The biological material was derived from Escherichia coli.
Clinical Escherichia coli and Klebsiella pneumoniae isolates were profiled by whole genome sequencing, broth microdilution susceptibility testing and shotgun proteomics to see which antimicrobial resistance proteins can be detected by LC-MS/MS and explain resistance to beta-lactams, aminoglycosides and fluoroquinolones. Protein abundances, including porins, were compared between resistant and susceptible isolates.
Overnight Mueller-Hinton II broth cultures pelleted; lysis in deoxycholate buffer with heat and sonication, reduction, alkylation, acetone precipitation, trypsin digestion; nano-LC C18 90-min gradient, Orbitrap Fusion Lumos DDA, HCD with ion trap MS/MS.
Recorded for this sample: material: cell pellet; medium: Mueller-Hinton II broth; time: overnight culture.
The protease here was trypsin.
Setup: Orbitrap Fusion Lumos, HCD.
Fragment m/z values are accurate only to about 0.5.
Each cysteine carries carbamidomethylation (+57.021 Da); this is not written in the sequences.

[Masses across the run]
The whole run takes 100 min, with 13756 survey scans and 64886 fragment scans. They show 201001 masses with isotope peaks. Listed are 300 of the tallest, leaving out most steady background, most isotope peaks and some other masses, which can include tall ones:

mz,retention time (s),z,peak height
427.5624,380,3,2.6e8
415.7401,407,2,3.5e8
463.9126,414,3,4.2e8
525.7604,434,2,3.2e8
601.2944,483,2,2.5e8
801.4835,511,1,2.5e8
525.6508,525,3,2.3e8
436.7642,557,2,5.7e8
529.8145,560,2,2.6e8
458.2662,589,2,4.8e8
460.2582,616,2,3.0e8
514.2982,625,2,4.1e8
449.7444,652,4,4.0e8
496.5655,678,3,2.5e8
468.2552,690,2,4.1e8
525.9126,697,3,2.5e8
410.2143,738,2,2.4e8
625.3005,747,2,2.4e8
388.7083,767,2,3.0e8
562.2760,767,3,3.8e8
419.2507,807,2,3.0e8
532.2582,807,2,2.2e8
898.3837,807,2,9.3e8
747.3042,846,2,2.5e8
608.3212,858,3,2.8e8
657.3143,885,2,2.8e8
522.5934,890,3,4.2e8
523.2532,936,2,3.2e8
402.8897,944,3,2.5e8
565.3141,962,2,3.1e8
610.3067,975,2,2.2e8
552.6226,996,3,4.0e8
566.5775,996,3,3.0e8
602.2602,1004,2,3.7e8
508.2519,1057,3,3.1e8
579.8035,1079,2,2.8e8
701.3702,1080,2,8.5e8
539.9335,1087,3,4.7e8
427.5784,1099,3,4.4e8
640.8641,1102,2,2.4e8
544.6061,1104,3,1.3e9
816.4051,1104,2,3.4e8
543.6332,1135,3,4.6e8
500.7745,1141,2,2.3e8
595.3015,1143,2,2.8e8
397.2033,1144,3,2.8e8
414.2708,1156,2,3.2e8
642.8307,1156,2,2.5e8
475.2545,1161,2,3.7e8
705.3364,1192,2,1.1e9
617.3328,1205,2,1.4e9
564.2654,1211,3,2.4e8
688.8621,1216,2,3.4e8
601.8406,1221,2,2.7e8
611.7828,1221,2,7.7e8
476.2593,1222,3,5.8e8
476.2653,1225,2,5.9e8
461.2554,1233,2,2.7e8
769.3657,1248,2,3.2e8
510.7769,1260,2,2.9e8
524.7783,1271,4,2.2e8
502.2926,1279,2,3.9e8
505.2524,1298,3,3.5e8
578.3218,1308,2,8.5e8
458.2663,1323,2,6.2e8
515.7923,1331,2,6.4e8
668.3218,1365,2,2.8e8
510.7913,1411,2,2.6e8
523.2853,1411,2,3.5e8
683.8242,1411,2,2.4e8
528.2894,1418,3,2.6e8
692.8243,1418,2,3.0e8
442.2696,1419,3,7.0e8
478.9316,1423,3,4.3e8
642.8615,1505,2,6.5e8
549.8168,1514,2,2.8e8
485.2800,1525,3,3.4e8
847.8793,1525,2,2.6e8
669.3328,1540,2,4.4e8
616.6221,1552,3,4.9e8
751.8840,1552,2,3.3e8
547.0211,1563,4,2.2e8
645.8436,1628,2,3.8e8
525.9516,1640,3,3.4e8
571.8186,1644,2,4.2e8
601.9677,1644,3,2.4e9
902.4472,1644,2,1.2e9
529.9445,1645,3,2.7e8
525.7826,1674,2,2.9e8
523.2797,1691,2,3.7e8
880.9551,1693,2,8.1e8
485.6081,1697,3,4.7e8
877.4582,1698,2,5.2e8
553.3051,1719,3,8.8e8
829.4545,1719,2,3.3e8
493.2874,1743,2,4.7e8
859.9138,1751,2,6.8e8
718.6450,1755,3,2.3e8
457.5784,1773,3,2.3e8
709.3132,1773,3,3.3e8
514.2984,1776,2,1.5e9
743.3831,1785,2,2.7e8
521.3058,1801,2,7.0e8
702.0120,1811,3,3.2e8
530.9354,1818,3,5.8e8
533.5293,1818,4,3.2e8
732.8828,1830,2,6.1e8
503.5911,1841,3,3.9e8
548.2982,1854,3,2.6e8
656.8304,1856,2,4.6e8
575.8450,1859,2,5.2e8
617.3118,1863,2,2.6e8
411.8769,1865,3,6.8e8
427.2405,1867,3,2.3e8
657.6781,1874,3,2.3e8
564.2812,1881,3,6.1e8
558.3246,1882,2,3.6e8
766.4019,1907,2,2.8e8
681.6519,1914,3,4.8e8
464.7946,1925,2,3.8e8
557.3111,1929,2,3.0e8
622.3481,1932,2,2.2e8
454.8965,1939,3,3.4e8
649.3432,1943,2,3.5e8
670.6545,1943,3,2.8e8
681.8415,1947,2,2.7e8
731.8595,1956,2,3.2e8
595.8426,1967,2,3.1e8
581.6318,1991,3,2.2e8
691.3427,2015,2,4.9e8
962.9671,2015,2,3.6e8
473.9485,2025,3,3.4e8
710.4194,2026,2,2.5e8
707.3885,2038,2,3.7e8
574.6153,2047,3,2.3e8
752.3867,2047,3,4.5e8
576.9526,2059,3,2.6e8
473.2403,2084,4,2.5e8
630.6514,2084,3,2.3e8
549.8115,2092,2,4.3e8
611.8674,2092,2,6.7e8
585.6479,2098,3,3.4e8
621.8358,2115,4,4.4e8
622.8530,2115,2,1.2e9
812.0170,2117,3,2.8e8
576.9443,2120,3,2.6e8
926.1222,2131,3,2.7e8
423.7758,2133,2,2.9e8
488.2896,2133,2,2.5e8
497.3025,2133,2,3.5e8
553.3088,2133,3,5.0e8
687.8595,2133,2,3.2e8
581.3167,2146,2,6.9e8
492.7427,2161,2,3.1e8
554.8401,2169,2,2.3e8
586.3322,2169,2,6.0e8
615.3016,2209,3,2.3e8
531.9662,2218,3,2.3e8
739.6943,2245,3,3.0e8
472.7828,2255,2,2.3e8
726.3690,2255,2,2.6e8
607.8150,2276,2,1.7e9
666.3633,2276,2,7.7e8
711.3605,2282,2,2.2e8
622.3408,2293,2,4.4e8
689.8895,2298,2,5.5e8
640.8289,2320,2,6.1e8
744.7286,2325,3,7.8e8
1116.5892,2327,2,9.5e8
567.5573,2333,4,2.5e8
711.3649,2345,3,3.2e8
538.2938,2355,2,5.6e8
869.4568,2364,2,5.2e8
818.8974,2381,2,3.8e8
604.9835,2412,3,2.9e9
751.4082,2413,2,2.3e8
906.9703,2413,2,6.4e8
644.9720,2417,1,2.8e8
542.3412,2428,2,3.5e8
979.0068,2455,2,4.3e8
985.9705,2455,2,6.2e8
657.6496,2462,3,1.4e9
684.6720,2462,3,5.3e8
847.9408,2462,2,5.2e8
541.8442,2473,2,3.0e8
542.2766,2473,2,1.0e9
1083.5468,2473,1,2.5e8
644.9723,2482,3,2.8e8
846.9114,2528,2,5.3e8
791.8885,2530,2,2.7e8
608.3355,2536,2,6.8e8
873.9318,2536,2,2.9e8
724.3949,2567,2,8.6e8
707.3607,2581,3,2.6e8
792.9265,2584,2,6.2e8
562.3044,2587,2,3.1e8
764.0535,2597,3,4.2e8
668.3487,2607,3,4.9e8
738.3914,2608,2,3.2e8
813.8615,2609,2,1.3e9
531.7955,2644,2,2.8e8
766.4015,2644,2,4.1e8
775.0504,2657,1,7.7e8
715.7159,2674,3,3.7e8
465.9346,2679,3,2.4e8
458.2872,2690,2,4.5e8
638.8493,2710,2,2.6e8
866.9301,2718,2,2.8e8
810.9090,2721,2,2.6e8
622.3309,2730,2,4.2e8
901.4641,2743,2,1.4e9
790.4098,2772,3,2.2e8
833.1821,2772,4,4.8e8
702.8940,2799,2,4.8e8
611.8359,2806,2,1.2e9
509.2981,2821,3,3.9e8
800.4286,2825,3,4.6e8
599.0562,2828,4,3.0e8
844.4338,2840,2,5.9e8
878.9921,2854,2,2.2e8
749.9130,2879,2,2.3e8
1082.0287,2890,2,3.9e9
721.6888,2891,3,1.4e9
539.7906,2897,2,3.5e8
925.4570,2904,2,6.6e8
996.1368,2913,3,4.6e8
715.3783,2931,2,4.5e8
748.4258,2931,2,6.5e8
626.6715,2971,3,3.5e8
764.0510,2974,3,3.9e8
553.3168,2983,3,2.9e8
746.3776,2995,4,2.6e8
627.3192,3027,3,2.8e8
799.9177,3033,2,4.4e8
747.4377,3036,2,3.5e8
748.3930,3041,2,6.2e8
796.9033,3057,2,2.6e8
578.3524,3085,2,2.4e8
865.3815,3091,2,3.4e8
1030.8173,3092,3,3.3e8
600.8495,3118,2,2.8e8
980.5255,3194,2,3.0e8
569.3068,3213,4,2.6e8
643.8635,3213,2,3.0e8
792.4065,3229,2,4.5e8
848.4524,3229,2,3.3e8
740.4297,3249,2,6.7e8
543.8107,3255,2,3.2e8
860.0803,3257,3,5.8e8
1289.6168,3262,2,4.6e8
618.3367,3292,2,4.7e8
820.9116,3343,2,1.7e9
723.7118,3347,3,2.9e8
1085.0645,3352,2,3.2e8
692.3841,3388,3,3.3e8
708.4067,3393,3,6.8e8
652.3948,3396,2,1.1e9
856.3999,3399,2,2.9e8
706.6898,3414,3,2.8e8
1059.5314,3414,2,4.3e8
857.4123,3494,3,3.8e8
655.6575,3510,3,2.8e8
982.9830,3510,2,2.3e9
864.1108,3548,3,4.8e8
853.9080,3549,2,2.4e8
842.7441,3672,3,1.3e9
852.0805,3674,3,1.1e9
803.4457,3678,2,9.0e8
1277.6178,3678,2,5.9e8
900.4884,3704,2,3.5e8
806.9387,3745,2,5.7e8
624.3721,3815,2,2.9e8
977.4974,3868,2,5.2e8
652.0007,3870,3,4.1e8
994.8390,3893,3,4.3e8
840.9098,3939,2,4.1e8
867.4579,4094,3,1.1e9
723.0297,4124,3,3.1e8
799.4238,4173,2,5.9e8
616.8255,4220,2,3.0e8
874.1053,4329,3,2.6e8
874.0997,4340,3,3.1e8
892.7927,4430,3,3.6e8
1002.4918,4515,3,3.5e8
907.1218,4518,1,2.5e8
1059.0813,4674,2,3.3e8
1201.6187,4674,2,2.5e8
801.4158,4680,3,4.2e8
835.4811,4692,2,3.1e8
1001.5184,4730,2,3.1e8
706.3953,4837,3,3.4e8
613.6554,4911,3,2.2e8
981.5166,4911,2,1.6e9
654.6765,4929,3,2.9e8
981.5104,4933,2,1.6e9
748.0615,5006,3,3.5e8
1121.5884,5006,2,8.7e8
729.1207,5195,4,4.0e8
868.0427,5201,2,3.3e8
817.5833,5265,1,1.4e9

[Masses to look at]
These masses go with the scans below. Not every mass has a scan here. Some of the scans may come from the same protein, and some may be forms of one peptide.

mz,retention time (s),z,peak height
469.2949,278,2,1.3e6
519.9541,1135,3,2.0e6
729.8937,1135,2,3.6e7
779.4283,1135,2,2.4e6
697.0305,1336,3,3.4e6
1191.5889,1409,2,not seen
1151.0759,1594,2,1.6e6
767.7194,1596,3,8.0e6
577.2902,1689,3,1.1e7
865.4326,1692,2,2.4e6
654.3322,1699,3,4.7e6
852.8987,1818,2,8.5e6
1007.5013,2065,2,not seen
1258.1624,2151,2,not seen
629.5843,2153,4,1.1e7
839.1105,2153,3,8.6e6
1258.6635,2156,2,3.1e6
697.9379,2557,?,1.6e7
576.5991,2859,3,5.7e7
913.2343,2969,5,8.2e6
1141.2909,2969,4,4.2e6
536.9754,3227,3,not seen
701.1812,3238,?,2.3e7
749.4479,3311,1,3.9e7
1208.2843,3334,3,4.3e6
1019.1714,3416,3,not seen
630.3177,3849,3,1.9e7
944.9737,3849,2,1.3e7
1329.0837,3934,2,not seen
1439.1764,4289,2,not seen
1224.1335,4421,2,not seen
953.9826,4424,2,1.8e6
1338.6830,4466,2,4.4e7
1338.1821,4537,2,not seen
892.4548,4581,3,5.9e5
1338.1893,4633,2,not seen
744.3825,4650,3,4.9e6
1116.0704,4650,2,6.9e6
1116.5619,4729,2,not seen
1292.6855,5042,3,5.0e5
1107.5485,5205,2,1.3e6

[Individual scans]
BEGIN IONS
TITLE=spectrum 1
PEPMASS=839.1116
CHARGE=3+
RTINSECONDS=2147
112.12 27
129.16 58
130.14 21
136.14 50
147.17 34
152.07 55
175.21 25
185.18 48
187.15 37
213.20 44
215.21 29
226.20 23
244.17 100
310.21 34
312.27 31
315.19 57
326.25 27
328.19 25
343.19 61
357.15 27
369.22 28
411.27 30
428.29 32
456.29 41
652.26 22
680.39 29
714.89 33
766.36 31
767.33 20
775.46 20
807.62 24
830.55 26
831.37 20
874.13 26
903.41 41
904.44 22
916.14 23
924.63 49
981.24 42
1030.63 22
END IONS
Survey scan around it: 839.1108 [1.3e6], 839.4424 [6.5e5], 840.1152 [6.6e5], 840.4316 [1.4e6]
Best candidate: GADVLVLTSGQTDNKIHGTANIYK
Conf.: near certain, 99%
Annotated peaks: 147.17 = y1, 310.21 = y2, 766.36 = y7, 903.41 = y8, 830.55 = y15++, 874.13 = y16++, 924.63 = y17++, 981.24 = y18++, 1030.63 = y19++, 244.17 = b3, 343.19 = b4, 456.29 = b5, 112.12 = b2-NH3, 226.20 = b3-H2O, 129.16 = b2 or y1-H2O, 136.14 = immonium Y, 904.44 = y8 13C

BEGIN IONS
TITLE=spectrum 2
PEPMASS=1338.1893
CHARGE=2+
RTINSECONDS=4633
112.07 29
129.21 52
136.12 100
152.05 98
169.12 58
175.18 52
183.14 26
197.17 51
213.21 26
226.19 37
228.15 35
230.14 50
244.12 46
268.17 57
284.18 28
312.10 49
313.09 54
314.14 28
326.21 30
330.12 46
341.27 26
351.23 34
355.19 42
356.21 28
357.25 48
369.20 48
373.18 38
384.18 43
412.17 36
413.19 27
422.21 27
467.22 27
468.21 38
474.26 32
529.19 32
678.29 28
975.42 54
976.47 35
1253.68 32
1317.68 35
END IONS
Best candidate: TQTAPVATPQELANYDAIIFGTPTR
Conf.: very likely, 90%
Annotated peaks: 175.18 = y1, 373.18 = y3, 474.26 = y4, 678.29 = y6, 975.42 = y9, 1253.68 = y11, 230.14 = b2, 213.21 = b2-NH3, 313.09 = b3-H2O, 384.18 = b4-H2O, 136.12 = immonium Y, 976.47 = y9 13C

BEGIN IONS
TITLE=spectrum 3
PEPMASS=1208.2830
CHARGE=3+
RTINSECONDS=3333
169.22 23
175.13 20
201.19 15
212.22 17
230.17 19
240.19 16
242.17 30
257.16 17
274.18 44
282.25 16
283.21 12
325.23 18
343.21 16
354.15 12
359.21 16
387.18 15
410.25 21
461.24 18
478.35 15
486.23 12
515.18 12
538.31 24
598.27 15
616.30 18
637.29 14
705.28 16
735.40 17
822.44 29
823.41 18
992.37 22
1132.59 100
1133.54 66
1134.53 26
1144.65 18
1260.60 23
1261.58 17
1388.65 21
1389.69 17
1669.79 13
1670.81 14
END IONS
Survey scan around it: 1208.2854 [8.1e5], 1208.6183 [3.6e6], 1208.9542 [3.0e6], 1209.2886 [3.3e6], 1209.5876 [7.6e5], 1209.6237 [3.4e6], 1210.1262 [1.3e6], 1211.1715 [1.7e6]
Best candidate: SADIQTPAPAANTSISATQQPAIQQPNVSGTVW(kyn)IR
Conf.: toss-up, 40%
Annotated peaks: 175.13 = y1, 478.35 = y3, 735.40 = y6, 822.44 = y7, 1132.59 = y10, 1260.60 = y11, 1388.65 = y12, 1669.79 = y15, 274.18 = b3, 387.18 = b4, 515.18 = b5, 616.30 = b6, 598.27 = b6-H2O, 359.21 = a4, 461.24 = y3-NH3 or y8++, 823.41 = y7 13C, 1133.54 = y10 13C, 1261.58 = y11 13C, 1389.69 = y12 13C, 1670.81 = y15 13C

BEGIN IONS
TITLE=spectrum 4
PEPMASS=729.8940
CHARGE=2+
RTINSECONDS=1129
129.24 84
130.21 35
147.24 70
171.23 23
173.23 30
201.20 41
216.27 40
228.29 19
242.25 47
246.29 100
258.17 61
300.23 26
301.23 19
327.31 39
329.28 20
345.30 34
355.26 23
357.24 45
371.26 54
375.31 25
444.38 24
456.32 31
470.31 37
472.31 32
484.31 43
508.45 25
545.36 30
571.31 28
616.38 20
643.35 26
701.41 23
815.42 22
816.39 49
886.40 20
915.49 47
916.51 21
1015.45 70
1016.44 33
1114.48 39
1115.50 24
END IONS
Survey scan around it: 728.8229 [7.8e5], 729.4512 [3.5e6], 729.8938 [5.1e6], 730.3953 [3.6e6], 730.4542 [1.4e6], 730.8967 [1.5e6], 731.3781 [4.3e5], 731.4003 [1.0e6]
Best candidate: AEGASKVDGAEVVVK
Conf.: near certain, 99%
Annotated peaks: 147.24 = y1, 246.29 = y2, 345.30 = y3, 444.38 = y4, 701.41 = y7, 816.39 = y8, 915.49 = y9, 201.20 = b2, 258.17 = b3, 329.28 = b4, 643.35 = b7, 815.42 = b9, 886.40 = b10, 1015.45 = b11, 508.45 = b11++, 1114.48 = b12, 129.24 = y1-H2O, 228.29 = y2-H2O, 327.31 = y3-H2O, 173.23 = a2, 916.51 = y9 13C, 1016.44 = b11 13C, 1115.50 = b12 13C

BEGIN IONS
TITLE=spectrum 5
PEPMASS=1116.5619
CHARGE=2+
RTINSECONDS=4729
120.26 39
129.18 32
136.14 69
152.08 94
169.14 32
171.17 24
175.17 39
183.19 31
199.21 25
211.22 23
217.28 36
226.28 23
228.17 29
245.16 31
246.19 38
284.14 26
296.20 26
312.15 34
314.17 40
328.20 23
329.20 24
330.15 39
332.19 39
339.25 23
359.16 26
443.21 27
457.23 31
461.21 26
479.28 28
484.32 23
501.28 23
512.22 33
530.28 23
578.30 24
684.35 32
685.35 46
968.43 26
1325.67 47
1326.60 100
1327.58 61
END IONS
Best candidate: Q(deam)SPFSFVLPFNPADVQPNAR
Conf.: toss-up, 55%
Alternative assignments: QSPFSFVLPFNPADVQ(deam)PNAR, long shot, 15%; QSPFSFVLPFNPADVQPN(deam)AR, long shot, 10%; QSPFSFVLPFNPADVQPNAR with an M+1 precursor, long shot, 5%
Annotated peaks under the best match: 175.17 = y1, 246.19 = y2, 457.23 = y4, 684.35 = y6, 1325.67 = y12, 217.28 = b2, 314.17 = b3, 461.21 = b4, 228.17 = y2-H2O, 199.21 = b2-H2O, 296.20 = b3-H2O, 443.21 = b4-H2O, 530.28 = b5-H2O, 120.26 = immonium F

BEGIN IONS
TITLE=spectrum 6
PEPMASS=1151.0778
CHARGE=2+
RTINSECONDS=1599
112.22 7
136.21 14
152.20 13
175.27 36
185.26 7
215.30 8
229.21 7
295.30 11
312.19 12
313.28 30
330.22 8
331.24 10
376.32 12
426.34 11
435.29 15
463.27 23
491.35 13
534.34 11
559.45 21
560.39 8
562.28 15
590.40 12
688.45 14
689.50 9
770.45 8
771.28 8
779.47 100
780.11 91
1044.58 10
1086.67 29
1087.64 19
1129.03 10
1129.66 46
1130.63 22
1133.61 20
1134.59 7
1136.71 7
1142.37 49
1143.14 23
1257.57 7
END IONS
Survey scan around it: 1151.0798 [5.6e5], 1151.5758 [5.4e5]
Best candidate: GATTIAGGDGSRQPSQEELSIAR
Conf.: very likely, 90%
Annotated peaks: 175.27 = y1, 559.45 = y5, 688.45 = y6, 1129.66 = y10, 1257.57 = y11, 779.47 = y14++, 331.24 = b4, 1044.58 = b12, 229.21 = y2-NH3, 770.45 = y14-H2O++, 112.22 = b2-NH3, 313.28 = b4-H2O, 426.34 = b5-H2O, 1142.37 = p-H2O++, 560.39 = y5 13C, 1130.63 = y10 13C

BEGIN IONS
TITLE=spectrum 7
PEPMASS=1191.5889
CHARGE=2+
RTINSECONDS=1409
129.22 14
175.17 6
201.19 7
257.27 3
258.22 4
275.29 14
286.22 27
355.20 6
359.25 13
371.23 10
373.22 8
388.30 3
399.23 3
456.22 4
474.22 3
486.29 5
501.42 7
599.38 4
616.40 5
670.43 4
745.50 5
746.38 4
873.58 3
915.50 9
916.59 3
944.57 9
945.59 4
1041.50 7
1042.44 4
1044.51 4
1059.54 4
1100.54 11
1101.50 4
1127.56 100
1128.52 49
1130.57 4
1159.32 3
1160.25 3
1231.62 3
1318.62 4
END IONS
Best candidate: IGDISTSNEM(ox)STADAKEDLIKK
Conf.: near certain, 99%
Annotated peaks: 275.29 = y2, 388.30 = y3, 501.42 = y4, 616.40 = y5, 745.50 = y6, 873.58 = y7, 944.57 = y8, 1059.54 = y9, 1130.57 = y10, 1231.62 = y11, 1318.62 = y12, 286.22 = b3, 399.23 = b4, 486.29 = b5, 129.22 = y1-H2O, 257.27 = y2-H2O, 599.38 = y5-NH3, 371.23 = a4, 945.59 = y8 13C

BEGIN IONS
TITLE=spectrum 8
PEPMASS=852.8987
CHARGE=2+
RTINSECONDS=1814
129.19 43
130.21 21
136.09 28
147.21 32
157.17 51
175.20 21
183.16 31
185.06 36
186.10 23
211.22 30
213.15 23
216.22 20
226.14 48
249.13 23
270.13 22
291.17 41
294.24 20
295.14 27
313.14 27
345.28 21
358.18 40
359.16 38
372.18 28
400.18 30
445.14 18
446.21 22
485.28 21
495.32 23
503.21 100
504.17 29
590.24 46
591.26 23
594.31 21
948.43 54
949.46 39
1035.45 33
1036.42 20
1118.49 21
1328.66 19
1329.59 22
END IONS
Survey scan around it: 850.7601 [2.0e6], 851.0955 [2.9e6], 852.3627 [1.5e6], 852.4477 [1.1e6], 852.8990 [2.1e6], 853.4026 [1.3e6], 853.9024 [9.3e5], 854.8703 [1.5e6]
Best candidate: SPQPLM(ox)SPAW(kyn)SPDGSK
Conf.: very likely, 85%
Annotated peaks: 147.21 = y1, 291.17 = y3, 503.21 = y5, 590.24 = y6, 948.43 = y9, 1035.45 = y10, 185.06 = b2, 313.14 = b3, 216.22 = y2-H2O, 485.28 = y5-H2O, 295.14 = b3-H2O, 157.17 = a2, 495.32 = a5, 504.17 = y5 13C, 591.26 = y6 13C, 949.46 = y9 13C, 1036.42 = y10 13C

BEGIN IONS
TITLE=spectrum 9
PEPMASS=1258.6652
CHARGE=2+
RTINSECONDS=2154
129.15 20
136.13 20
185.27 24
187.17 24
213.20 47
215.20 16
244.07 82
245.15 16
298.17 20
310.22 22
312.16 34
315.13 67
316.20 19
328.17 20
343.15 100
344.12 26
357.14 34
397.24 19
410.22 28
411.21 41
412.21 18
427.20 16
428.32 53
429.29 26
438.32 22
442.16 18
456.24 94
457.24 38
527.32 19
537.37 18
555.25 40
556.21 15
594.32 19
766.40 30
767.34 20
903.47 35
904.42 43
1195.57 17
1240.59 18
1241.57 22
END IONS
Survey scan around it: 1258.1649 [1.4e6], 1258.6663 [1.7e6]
Best candidate: GADVLVLTSGQTDNKIHGTANIYK with an M+1 precursor
Conf.: very likely, 85%
Annotated peaks: 310.22 = y2, 766.40 = y7, 903.47 = y8, 244.07 = b3, 343.15 = b4, 456.24 = b5, 555.25 = b6, 904.42 = b18++, 1241.57 = y11-NH3, 438.32 = b5-H2O, 1240.59 = b13-NH3, 315.13 = a4, 428.32 = a5, 527.32 = a6, 129.15 = b2 or y1-H2O, 537.37 = y4 or b6-H2O, 136.13 = immonium Y, 457.24 = b5 13C, 556.21 = b6 13C

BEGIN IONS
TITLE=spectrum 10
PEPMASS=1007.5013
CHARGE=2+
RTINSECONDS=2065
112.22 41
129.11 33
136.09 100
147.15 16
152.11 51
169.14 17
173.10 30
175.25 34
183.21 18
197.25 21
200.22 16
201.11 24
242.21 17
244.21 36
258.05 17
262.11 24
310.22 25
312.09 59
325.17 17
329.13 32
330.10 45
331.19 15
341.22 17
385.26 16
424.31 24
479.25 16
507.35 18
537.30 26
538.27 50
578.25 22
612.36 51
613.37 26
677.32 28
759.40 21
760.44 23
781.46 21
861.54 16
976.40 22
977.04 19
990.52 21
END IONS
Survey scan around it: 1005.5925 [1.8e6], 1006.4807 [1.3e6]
Best candidate: TVQVDDSSQSAHFPLQVR
Conf.: very likely, 90%
Annotated peaks: 175.25 = y1, 612.36 = y5, 759.40 = y6, 201.11 = b2, 329.13 = b3, 385.26 = y3-NH3, 183.21 = b2-H2O, 312.09 = b3-NH3, 173.10 = a2, 613.37 = y5 13C

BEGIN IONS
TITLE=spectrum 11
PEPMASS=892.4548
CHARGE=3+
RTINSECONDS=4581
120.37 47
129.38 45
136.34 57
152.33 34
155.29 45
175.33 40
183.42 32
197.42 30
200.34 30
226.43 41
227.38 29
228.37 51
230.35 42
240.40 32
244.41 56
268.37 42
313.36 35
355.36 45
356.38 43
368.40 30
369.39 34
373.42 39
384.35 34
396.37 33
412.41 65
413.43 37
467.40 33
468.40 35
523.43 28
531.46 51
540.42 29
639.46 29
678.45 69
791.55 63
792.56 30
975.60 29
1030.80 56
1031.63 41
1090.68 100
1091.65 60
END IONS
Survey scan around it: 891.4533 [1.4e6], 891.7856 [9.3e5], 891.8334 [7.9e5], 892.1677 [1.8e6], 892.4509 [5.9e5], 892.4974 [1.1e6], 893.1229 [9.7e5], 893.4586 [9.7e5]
The same neutral mass as scan 2, in a different charge state. The peaks in common include that scan's b2, y1, y3, y6 and y9.
Best candidate: TQTAPVATPQELANYDAIIFGTPTR
Conf.: very likely, 90%
Annotated peaks: 175.33 = y1, 373.42 = y3, 531.46 = y5, 678.45 = y6, 791.55 = y7, 975.60 = y9, 1090.68 = y10, 230.35 = b2, 120.37 = immonium F, 136.34 = immonium Y, 792.56 = y7 13C, 1091.65 = y10 13C

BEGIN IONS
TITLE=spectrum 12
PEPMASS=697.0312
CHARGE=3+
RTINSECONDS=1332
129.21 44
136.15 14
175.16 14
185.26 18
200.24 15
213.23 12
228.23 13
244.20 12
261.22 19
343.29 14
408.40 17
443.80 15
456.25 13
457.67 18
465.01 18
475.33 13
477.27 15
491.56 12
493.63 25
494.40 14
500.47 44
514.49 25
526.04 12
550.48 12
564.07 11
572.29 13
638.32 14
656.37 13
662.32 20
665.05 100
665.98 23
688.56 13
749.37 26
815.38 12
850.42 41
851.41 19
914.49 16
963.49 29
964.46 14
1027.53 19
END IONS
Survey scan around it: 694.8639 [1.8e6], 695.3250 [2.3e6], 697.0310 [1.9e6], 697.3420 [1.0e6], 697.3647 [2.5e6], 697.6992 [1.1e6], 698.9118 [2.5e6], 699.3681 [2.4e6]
Best candidate: KADEKGADVLVLTSGQTDNK
Conf.: near certain, 99%
Annotated peaks: 261.22 = y2, 477.27 = y4, 662.32 = y6, 749.37 = y7, 850.42 = y8, 963.49 = y9, 638.32 = y12++, 200.24 = b2, 572.29 = b5, 815.38 = b8, 408.40 = b8++, 914.49 = b9, 457.67 = b9++, 1027.53 = b10, 514.49 = b10++, 564.07 = b11++, 129.21 = y1-H2O, 244.20 = y2-NH3, 851.41 = y8 13C, 964.46 = y9 13C

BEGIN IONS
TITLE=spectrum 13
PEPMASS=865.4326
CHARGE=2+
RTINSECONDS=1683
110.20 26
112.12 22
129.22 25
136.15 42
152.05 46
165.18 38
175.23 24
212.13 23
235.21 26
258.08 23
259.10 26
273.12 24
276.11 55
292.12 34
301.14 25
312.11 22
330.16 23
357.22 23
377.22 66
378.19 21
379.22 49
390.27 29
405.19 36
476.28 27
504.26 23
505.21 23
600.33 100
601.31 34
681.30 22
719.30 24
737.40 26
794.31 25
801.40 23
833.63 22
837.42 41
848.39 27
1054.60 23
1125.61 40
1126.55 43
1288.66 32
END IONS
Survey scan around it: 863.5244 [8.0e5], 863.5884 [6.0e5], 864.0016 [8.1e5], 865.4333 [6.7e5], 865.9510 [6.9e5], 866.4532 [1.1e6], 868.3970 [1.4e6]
Best candidate: M(ox)QTQVLFEHPLNEK
Conf.: near certain, 99%
Annotated peaks: 390.27 = y3, 600.33 = y5, 737.40 = y6, 1126.55 = y9, 377.22 = b3, 505.21 = b4, 848.39 = y7-H2O, 258.08 = b2-H2O, 259.10 = b2-NH3 or y2-NH3, 276.11 = y2 or b2, 110.20 = immonium H, 378.19 = b3 13C, 601.31 = y5 13C

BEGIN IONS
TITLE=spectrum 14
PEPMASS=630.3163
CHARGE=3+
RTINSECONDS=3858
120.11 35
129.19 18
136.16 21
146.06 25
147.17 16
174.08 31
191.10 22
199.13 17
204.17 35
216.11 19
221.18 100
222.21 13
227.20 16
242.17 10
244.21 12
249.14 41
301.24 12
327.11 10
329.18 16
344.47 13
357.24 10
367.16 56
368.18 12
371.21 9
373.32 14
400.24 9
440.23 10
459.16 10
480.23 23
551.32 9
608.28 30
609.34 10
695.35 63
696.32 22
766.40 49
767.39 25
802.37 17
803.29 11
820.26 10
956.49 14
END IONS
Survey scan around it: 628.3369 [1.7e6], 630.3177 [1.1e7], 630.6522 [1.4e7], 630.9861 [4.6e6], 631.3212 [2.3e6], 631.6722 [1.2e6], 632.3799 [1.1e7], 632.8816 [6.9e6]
Best candidate: TFLDQTGGLW(kyn)ASGALYGK
Conf.: very likely, 90%
Annotated peaks: 204.17 = y2, 367.16 = y3, 480.23 = y4, 551.32 = y5, 608.28 = y6, 695.35 = y7, 766.40 = y8, 956.49 = y9, 249.14 = b2, 129.19 = y1-H2O, 802.37 = b8-H2O, 221.18 = a2, 120.11 = immonium F, 136.16 = immonium Y, 368.18 = y3 13C, 609.34 = y6 13C, 696.32 = y7 13C, 767.39 = y8 13C, 803.29 = b8-H2O 13C

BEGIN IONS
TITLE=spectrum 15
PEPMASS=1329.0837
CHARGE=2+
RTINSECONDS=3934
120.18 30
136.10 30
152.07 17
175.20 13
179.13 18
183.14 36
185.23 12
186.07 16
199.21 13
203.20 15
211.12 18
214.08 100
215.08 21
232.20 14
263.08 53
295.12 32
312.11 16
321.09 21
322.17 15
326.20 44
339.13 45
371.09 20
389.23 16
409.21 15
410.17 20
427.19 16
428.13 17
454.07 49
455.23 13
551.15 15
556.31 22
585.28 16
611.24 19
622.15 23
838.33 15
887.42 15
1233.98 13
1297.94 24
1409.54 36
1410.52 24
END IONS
Best candidate: FM(ox)PLDTENGQVPERLDFELACC
Conf.: toss-up, 60%
Annotated peaks: 179.13 = y1, 339.13 = y2, 410.17 = y3, 1409.54 = y11, 295.12 = b2, 321.09 = y2-H2O, 1410.52 = y11 13C

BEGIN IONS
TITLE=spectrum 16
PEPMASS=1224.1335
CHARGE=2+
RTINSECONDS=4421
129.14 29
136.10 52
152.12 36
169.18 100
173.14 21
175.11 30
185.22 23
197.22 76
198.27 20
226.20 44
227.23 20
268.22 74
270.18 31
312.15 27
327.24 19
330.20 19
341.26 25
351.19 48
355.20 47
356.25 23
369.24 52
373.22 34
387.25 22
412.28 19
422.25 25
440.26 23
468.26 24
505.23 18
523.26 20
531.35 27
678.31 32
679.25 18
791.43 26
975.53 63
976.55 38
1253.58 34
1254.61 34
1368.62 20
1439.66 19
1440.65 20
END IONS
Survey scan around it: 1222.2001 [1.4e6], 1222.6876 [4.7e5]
Best candidate: TAPVATPQELADYDAIIFGTPTR
Conf.: near certain, 99%
Annotated peaks: 175.11 = y1, 373.22 = y3, 531.35 = y5, 678.31 = y6, 791.43 = y7, 975.53 = y9, 1253.58 = y11, 1368.62 = y12, 1439.66 = y13, 173.14 = b2, 270.18 = b3, 369.24 = b4, 440.26 = b5, 355.20 = y3-H2O, 351.19 = b4-H2O, 422.25 = b5-H2O, 523.26 = b6-H2O, 341.26 = a4, 412.28 = a5, 136.10 = immonium Y, 679.25 = y6 13C, 976.55 = y9 13C, 1254.61 = y11 13C, 1440.65 = y13 13C

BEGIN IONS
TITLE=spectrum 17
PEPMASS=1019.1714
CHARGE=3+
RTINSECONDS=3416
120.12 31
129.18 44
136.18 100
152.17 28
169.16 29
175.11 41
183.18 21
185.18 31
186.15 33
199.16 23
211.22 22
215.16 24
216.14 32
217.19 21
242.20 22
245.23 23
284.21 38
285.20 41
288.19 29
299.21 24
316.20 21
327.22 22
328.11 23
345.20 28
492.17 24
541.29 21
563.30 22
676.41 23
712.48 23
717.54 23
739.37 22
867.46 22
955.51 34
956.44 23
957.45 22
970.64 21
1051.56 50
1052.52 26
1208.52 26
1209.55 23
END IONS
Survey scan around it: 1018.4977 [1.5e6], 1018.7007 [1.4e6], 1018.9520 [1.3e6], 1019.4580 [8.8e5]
Best candidate: TDSTVKQPIVDEGSNAAFDIVYSDAQGVK with an M+1 precursor
Conf.: toss-up, 55%
Annotated peaks: 152.17 = y3++, 216.14 = y4++, 867.46 = y8, 970.64 = b9, 129.18 = y1-H2O, 285.20 = y3-H2O, 199.16 = b2-H2O, 1051.56 = b10-H2O, 120.12 = immonium F, 136.18 = immonium Y, 1052.52 = b10-H2O 13C

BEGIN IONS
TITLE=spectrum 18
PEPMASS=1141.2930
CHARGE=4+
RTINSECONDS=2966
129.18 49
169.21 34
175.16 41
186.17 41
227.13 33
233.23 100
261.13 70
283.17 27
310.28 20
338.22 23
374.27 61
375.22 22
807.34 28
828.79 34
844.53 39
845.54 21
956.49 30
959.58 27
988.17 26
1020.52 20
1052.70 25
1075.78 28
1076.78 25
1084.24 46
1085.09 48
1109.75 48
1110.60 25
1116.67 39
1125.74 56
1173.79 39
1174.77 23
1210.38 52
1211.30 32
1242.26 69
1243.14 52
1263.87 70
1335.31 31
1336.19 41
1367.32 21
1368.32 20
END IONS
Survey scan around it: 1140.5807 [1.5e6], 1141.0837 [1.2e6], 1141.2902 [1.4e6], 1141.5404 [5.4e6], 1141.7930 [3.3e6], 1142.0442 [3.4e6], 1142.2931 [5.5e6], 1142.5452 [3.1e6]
Best candidate: M(ox)ILTDGKPEIDDDTGLVSYHDQQGNAM(ox)QINRDDVSQIIER
Conf.: toss-up, 60%
Annotated peaks: 175.16 = y1, 844.53 = y7, 959.58 = y8, 988.17 = y17++, 1173.79 = y20++, 1242.26 = y21++, 828.79 = y21+++, 1367.32 = y23++, 261.13 = b2, 374.27 = b3, 233.23 = a2, 375.22 = b3 13C, 845.54 = y7 13C

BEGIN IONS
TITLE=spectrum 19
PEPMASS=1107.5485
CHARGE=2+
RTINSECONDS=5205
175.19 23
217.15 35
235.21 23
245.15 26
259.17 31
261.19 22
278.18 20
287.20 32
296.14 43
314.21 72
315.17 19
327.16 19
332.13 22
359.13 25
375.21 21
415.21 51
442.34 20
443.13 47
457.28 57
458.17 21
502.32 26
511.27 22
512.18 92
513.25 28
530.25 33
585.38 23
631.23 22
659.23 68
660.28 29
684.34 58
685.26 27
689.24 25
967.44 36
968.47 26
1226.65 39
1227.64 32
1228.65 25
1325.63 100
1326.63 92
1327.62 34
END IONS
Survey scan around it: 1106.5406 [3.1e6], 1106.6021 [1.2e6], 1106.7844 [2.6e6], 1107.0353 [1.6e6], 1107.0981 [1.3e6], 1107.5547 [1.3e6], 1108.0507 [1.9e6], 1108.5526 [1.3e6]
Best candidate: (pyro)-QSPFSFVLPFNPADVQPNAR
Conf.: near certain, 99%
Annotated peaks: 175.19 = y1, 457.28 = y4, 585.38 = y5, 684.34 = y6, 967.44 = y9, 1325.63 = y12, 296.14 = b3, 443.13 = b4, 530.25 = b5, 278.18 = b3-H2O, 512.18 = b5-H2O, 659.23 = b6-H2O, 415.21 = a4, 502.32 = a5, 458.17 = y4 13C, 685.26 = y6 13C, 1326.63 = y12 13C

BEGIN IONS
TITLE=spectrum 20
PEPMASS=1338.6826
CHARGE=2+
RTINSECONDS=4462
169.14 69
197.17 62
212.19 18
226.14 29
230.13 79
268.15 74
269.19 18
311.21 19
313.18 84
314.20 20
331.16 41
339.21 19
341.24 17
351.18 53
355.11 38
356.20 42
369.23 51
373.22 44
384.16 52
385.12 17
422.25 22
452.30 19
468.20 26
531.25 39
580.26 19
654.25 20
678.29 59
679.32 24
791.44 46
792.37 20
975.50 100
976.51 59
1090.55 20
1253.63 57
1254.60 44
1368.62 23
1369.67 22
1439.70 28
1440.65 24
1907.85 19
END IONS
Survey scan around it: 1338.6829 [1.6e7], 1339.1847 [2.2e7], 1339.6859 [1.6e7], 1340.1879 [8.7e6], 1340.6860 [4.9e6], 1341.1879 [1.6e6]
Against scan 16, this peptide measures about 229.10 Da heavier. Recurring here: scan 16's y3, y5, y6, y7, y9, y11, y12 and y13.
Best candidate: TQTAPVATPQELADYDAIIFGTPTR
Conf.: very likely, 90%
Annotated peaks: 373.22 = y3, 531.25 = y5, 678.29 = y6, 791.44 = y7, 975.50 = y9, 1090.55 = y10, 1253.63 = y11, 1368.62 = y12, 1439.70 = y13, 230.13 = b2, 331.16 = b3, 356.20 = y3-NH3, 212.19 = b2-H2O, 313.18 = b3-H2O, 384.16 = b4-H2O, 580.26 = b6-H2O, 679.32 = y6 13C, 792.37 = y7 13C, 976.51 = y9 13C, 1254.60 = y11 13C, 1369.67 = y12 13C, 1440.65 = y13 13C

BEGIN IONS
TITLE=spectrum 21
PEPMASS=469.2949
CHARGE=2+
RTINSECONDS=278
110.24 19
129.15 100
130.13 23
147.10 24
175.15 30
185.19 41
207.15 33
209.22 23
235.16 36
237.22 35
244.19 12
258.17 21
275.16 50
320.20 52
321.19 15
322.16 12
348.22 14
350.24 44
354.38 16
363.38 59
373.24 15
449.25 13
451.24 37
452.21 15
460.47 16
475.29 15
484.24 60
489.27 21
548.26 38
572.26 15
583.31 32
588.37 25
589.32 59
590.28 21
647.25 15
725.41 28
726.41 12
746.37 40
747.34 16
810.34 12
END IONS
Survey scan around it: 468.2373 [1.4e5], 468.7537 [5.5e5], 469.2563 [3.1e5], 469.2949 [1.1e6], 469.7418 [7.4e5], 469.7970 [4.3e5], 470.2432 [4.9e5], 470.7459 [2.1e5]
Best candidate: VIHVVDKK
Conf.: near certain, 99%
Annotated peaks: 147.10 = y1, 275.16 = y2, 489.27 = y4, 588.37 = y5, 725.41 = y6, 363.38 = y6++, 350.24 = b3, 449.25 = b4, 548.26 = b5, 129.15 = y1-H2O, 258.17 = y2-NH3, 373.24 = y3-NH3, 354.38 = y6-H2O++, 185.19 = a2, 460.47 = p-H2O++, 726.41 = y6 13C

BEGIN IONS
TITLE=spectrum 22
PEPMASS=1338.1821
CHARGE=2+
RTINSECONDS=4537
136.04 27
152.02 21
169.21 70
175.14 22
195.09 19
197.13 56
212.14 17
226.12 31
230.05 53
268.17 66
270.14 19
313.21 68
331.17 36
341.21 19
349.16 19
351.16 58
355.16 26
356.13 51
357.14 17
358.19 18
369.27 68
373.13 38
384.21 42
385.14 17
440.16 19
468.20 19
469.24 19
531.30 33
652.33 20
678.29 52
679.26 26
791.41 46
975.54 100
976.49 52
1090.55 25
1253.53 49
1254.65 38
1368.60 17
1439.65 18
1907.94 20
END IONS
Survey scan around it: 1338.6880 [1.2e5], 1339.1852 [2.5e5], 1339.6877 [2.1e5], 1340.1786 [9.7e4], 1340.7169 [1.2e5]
The same neutral mass as scan 11, at another charge. The peaks in common include that scan's b2, y1, y3, y5, y6, y7, y9 and y10.
Best candidate: TQTAPVATPQELANYDAIIFGTPTR
Conf.: very likely, 90%
Annotated peaks: 175.14 = y1, 373.13 = y3, 531.30 = y5, 678.29 = y6, 791.41 = y7, 975.54 = y9, 1090.55 = y10, 1253.53 = y11, 230.05 = b2, 331.17 = b3, 355.16 = y3-H2O, 356.13 = y3-NH3, 212.14 = b2-H2O, 313.21 = b3-H2O, 384.21 = b4-H2O, 652.33 = b7-NH3, 136.04 = immonium Y, 357.14 = y3-NH3 13C, 679.26 = y6 13C, 976.49 = y9 13C, 1254.65 = y11 13C

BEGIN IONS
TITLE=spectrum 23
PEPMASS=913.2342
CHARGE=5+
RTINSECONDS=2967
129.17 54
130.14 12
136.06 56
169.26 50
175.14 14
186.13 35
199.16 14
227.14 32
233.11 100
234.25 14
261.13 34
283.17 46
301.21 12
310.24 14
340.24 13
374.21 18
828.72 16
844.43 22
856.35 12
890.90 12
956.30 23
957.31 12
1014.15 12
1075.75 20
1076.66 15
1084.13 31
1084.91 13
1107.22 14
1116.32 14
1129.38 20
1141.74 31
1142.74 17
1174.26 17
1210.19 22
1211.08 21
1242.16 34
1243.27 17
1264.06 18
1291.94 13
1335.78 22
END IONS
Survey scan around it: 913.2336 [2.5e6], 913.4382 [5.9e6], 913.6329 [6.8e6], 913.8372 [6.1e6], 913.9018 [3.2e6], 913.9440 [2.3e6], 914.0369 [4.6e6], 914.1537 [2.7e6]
Best candidate: M(ox)ILTDGKPEIDDDTGLVSYHDQQGNAM(ox)QINRDDVSQIIER
Conf.: toss-up, 60%
Annotated peaks: 175.14 = y1, 844.43 = y7, 1116.32 = y19++, 1242.16 = y21++, 828.72 = y21+++, 261.13 = b2, 374.21 = b3, 233.11 = a2, 136.06 = immonium Y

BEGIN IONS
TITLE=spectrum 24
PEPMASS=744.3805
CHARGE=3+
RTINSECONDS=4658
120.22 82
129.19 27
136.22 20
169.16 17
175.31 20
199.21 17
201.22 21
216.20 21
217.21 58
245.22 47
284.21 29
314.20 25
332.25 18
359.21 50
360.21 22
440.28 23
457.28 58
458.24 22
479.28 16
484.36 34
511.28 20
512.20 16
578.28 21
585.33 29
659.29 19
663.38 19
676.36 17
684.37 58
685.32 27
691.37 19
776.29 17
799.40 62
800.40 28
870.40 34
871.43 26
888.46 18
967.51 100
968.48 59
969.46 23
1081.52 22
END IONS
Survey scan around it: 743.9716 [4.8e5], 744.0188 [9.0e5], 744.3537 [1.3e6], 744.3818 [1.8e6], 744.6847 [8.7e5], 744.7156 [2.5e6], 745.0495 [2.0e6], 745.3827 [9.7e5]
Compared with scan 19, the neutral mass is about 17.04 Da heavier. The peaks in common include that scan's y4, y5, y6 and y9.
Best candidate: QSPFSFVLPFNPADVQPNAR
Conf.: near certain, 99%
Annotated peaks: 360.21 = y3, 457.28 = y4, 585.33 = y5, 684.37 = y6, 799.40 = y7, 870.40 = y8, 967.51 = y9, 484.36 = y9++, 1081.52 = y10, 663.38 = y12++, 216.20 = b2, 440.28 = y4-NH3, 676.36 = b6-H2O, 776.29 = b7-NH3, 120.22 = immonium F, 458.24 = y4 13C, 685.32 = y6 13C, 800.40 = y7 13C, 968.48 = y9 13C

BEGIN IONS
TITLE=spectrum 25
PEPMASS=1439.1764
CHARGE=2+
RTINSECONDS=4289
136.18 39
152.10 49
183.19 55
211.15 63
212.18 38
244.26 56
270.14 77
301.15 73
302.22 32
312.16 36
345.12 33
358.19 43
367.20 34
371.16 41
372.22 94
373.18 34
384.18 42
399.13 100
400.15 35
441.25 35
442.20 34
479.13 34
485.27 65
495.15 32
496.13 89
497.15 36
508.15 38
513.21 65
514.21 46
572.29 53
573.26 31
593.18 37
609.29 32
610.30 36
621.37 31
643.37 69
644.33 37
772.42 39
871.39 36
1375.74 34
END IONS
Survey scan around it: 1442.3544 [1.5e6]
Best candidate: not identified

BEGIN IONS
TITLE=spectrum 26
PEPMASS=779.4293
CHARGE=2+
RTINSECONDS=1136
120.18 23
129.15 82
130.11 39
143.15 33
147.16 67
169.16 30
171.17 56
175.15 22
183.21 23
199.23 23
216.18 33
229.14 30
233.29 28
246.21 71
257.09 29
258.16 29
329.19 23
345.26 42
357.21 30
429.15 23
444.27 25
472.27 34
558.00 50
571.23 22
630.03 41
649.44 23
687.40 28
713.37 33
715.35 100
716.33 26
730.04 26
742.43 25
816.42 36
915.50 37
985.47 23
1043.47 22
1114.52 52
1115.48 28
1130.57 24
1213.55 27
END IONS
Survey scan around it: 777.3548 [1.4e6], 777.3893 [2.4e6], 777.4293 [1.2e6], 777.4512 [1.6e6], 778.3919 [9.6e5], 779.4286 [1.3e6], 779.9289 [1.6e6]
Compared with scan 4, the neutral mass is about 99.07 Da heavier. The two peak together, so the shorter may have broken off the longer in the ion source. The peaks in common include scan 4's y1, y2, y3, y4, y8 and y9. Moved by the same mass, divided by the ion's charge: that scan's b3 to 357.21 (b4 here), b7 to 742.43 (b8 here), b10 to 985.47 (b11 here), b11 to 1114.52 (b12 here), b11++ to 558.00 (b12++ here).
Best candidate: VAEGASKVDGAEVVVK
Conf.: near certain, 99%
Annotated peaks: 147.16 = y1, 246.21 = y2, 345.26 = y3, 444.27 = y4, 816.42 = y8, 915.50 = y9, 1130.57 = y11, 630.03 = y13++, 730.04 = y15++, 171.17 = b2, 357.21 = b4, 742.43 = b8, 429.15 = b9++, 985.47 = b11, 1114.52 = b12, 558.00 = b12++, 1213.55 = b13, 129.15 = y1-H2O, 229.14 = y2-NH3, 143.15 = a2, 329.19 = a4, 1115.48 = b12 13C

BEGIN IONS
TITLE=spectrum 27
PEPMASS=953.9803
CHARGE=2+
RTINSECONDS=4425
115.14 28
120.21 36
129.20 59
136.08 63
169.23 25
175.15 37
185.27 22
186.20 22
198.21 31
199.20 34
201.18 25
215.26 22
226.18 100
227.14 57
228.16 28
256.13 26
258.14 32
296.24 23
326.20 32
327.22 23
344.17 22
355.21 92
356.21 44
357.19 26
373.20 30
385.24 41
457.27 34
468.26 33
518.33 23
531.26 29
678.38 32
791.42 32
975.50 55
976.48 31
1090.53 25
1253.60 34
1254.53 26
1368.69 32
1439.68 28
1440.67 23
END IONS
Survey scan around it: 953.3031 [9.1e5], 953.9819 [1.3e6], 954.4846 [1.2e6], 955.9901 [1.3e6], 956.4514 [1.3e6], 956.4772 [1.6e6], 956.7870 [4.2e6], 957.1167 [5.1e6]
Against scan 16, the neutral mass is about 540.31 Da lighter. Recurring here: scan 16's y3, y5, y6, y7, y9, y11, y12 and y13.
Best candidate: PQELADYDAIIFGTPTR
Conf.: near certain, 99%
Annotated peaks: 175.15 = y1, 373.20 = y3, 531.26 = y5, 678.38 = y6, 791.42 = y7, 975.50 = y9, 1090.53 = y10, 1253.60 = y11, 1368.69 = y12, 1439.68 = y13, 226.18 = b2, 355.21 = b3, 468.26 = b4, 258.14 = y2-H2O, 457.27 = y4-NH3, 198.21 = a2, 120.21 = immonium F, 136.08 = immonium Y, 976.48 = y9 13C, 1254.53 = y11 13C, 1440.67 = y13 13C

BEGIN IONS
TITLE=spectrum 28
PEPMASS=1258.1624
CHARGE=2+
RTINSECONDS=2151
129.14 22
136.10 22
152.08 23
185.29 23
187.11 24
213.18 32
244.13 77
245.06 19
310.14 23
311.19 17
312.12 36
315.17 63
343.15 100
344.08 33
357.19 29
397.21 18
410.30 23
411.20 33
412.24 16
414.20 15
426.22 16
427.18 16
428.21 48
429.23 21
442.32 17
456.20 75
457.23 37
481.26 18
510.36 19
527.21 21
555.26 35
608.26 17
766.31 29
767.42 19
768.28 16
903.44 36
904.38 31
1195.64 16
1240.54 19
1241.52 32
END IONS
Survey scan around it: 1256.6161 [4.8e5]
Same neutral mass as scan 1, in a different charge state and at about the same time. The peaks in common include that scan's b3, b4, b5, y2, y7 and y8.
Best candidate: GADVLVLTSGQTDNKIHGTANIYK
Conf.: very likely, 90%
Annotated peaks: 310.14 = y2, 608.26 = y5, 766.31 = y7, 903.44 = y8, 244.13 = b3, 343.15 = b4, 456.20 = b5, 555.26 = b6, 1240.54 = b13-NH3, 315.17 = a4, 428.21 = a5, 527.21 = a6, 129.14 = b2 or y1-H2O, 136.10 = immonium Y

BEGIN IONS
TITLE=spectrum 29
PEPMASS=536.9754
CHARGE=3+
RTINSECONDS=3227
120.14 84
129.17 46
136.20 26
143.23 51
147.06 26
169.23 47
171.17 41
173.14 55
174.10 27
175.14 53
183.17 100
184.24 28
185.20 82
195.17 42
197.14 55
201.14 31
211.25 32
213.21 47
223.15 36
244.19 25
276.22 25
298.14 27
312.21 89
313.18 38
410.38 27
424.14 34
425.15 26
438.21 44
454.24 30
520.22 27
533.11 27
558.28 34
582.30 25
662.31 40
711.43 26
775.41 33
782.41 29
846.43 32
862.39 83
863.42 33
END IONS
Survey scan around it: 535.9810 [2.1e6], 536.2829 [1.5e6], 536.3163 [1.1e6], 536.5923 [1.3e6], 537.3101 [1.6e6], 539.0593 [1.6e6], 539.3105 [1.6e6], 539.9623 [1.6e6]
Best candidate: VIVAAPVIAELNM(ox)PR
Conf.: near certain, 98%
Annotated peaks: 175.14 = y1, 775.41 = y6, 846.43 = y7, 424.14 = y7++, 213.21 = b2, 312.21 = b3, 454.24 = b5, 276.22 = b6++, 195.17 = b2-H2O, 185.20 = a2

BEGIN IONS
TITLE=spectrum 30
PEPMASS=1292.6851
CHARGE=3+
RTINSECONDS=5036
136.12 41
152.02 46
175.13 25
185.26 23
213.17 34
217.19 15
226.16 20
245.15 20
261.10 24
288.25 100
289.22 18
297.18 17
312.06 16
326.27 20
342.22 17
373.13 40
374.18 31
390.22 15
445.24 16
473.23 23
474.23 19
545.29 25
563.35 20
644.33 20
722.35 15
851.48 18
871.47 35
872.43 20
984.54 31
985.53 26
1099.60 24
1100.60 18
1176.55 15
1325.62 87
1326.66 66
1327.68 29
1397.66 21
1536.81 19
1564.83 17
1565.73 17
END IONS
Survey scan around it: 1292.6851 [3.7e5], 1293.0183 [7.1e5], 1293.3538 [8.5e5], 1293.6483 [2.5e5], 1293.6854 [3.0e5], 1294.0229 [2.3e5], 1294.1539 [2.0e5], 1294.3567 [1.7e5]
Best candidate: IVIDSGVDSGRPIGVVPFQW(kyn)AGPGAAPEDIGGIVAADLR
Conf.: long shot, 30%
Annotated peaks: 175.13 = y1, 288.25 = y2, 474.23 = y4, 545.29 = y5, 644.33 = y6, 871.47 = y9, 984.54 = y10, 1325.62 = y13, 213.17 = b2, 326.27 = b3, 1564.83 = b16, 1176.55 = b23++, 1536.81 = a16, 1099.60 = y11 or b11, 872.43 = y9 13C, 1326.66 = y13 13C, 1565.73 = b16 13C

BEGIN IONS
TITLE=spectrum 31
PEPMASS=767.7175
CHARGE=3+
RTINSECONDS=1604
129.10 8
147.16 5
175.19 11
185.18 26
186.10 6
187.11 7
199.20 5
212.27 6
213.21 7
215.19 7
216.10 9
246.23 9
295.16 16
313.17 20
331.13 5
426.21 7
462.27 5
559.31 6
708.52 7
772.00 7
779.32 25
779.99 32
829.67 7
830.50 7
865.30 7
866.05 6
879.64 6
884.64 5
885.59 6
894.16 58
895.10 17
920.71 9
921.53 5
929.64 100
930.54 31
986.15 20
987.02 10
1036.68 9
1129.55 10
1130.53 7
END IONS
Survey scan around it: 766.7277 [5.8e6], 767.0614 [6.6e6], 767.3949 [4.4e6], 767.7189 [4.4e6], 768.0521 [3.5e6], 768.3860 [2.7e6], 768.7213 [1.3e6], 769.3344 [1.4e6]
Same neutral mass as scan 6, in a different charge state and at about the same time. The peaks in common include scan 6's b4, y1, y5, y10 and y14++.
Best candidate: GATTIAGGDGSRQPSQEELSIAR
Conf.: near certain, 99%
Annotated peaks: 175.19 = y1, 246.23 = y2, 559.31 = y5, 1129.55 = y10, 779.32 = y14++, 894.16 = y17++, 929.64 = y18++, 986.15 = y19++, 1036.68 = y20++, 129.10 = b2, 331.13 = b4, 920.71 = y18-H2O++, 212.27 = b3-H2O, 313.17 = b4-H2O, 426.21 = b5-H2O, 1130.53 = y10 13C

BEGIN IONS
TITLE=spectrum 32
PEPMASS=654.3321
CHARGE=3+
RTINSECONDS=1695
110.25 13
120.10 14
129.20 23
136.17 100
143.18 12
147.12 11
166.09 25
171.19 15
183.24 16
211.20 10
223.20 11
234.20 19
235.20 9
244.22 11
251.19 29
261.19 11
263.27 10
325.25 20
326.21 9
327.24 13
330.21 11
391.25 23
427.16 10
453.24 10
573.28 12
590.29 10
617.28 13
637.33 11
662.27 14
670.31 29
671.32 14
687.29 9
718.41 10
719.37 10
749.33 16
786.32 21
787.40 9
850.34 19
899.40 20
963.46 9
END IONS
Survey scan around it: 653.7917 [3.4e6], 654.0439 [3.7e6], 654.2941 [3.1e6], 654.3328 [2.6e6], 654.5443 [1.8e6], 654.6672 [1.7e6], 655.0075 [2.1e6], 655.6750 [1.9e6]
Relative to scan 12, this peptide measures about 128.10 Da lighter. Shared peaks include that scan's y2, y6, y7, y8 and y9. Moved by the same mass: scan 12's b8 to 687.29 (b7 here), b9 to 786.32 (b8 here), b10 to 899.40 (b9 here).
Best candidate: ADEKGADVLVLTSGQTDNK
Conf.: near certain, 99%
Annotated peaks: 147.12 = y1, 261.19 = y2, 662.27 = y6, 749.33 = y7, 850.34 = y8, 963.46 = y9, 251.19 = b5++, 687.29 = b7, 786.32 = b8, 899.40 = b9, 427.16 = b4-NH3, 787.40 = b8 13C

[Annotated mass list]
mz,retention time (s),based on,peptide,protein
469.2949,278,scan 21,VIHVVDKK,yfhM
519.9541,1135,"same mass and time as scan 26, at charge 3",VAEGASKVDGAEVVVK,wrbA (or a close relative)
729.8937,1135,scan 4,AEGASKVDGAEVVVK,wrbA (or a close relative)
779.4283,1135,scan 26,VAEGASKVDGAEVVVK,wrbA (or a close relative)
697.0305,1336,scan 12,KADEKGADVLVLTSGQTDNK,yahO
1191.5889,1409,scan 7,IGDISTSNEM(ox)STADAKEDLIKK,yahO
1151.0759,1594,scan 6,GATTIAGGDGSRQPSQEELSIAR,wrbA (or a close relative)
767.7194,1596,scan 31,GATTIAGGDGSRQPSQEELSIAR,wrbA (or a close relative)
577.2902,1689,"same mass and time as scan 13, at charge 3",M(ox)QTQVLFEHPLNEK,zapD
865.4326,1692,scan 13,M(ox)QTQVLFEHPLNEK,zapD
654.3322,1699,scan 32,ADEKGADVLVLTSGQTDNK,yahO
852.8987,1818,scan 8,SPQPLM(ox)SPAW(kyn)SPDGSK,tolB
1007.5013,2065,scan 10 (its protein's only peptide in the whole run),TVQVDDSSQSAHFPLQVR,fimG (rests on one peptide)
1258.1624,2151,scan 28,GADVLVLTSGQTDNKIHGTANIYK,yahO
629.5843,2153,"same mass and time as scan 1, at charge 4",GADVLVLTSGQTDNKIHGTANIYK,yahO
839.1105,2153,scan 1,GADVLVLTSGQTDNKIHGTANIYK,yahO
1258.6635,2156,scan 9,GADVLVLTSGQTDNKIHGTANIYK with an M+1 precursor,yahO
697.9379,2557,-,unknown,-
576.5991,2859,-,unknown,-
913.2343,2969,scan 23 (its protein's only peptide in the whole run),M(ox)ILTDGKPEIDDDTGLVSYHDQQGNAM(ox)QINRDDVSQIIER (uncertain),"ygdR, if the peptide is right (rests on one peptide)"
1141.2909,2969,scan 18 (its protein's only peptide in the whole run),M(ox)ILTDGKPEIDDDTGLVSYHDQQGNAM(ox)QINRDDVSQIIER (uncertain),"ygdR, if the peptide is right (rests on one peptide)"
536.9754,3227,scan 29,VIVAAPVIAELNM(ox)PR,yfhM
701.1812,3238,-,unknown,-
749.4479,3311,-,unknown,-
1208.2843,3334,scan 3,SADIQTPAPAANTSISATQQPAIQQPNVSGTVW(kyn)IR (only a guess),"ybaY, if the peptide is right"
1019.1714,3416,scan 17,TDSTVKQPIVDEGSNAAFDIVYSDAQGVK with an M+1 precursor (uncertain),"yfhM, if the peptide is right"
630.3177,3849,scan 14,TFLDQTGGLW(kyn)ASGALYGK,wrbA (or a close relative)
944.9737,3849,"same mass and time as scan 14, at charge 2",TFLDQTGGLW(kyn)ASGALYGK,wrbA (or a close relative)
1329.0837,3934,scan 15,FM(ox)PLDTENGQVPERLDFELACC (uncertain),"zapD, if the peptide is right"
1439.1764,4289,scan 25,unknown,-
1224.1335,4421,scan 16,TAPVATPQELADYDAIIFGTPTR,wrbA
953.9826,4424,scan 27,PQELADYDAIIFGTPTR,wrbA
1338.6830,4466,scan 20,TQTAPVATPQELADYDAIIFGTPTR,wrbA
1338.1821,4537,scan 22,TQTAPVATPQELANYDAIIFGTPTR,a variant or close relative of wrbA
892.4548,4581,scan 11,TQTAPVATPQELANYDAIIFGTPTR,a variant or close relative of wrbA
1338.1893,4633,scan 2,TQTAPVATPQELANYDAIIFGTPTR,a variant or close relative of wrbA
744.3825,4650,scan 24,QSPFSFVLPFNPADVQPNAR,ybaY
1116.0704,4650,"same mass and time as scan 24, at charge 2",QSPFSFVLPFNPADVQPNAR,ybaY
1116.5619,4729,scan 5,Q(deam)SPFSFVLPFNPADVQPNAR (modification uncertain),ybaY
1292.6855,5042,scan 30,IVIDSGVDSGRPIGVVPFQW(kyn)AGPGAAPEDIGGIVAADLR (only a guess),"tolB, if the peptide is right"
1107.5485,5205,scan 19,(pyro)-QSPFSFVLPFNPADVQPNAR,ybaY

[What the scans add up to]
- Scans 1, 7, 9, 12, 28 and 32: 4 peptides of Uncharacterized protein YahO (yahO, P75694). These scans cover residues 40-89 of its 91 residues.
- Scans 2, 4, 6, 11, 14, 16, 20, 22, 26, 27 and 31: 8 peptides of NAD(P)H dehydrogenase (quinone) (wrbA, P0A8G6) or of its close relatives.
- Scans 21 and 29: 2 peptides of Alpha-2-macroglobulin (yfhM, P76578). These scans cover residues 100-107 and 1015-1029 of its 1653 residues. Scan 17 may belong here too.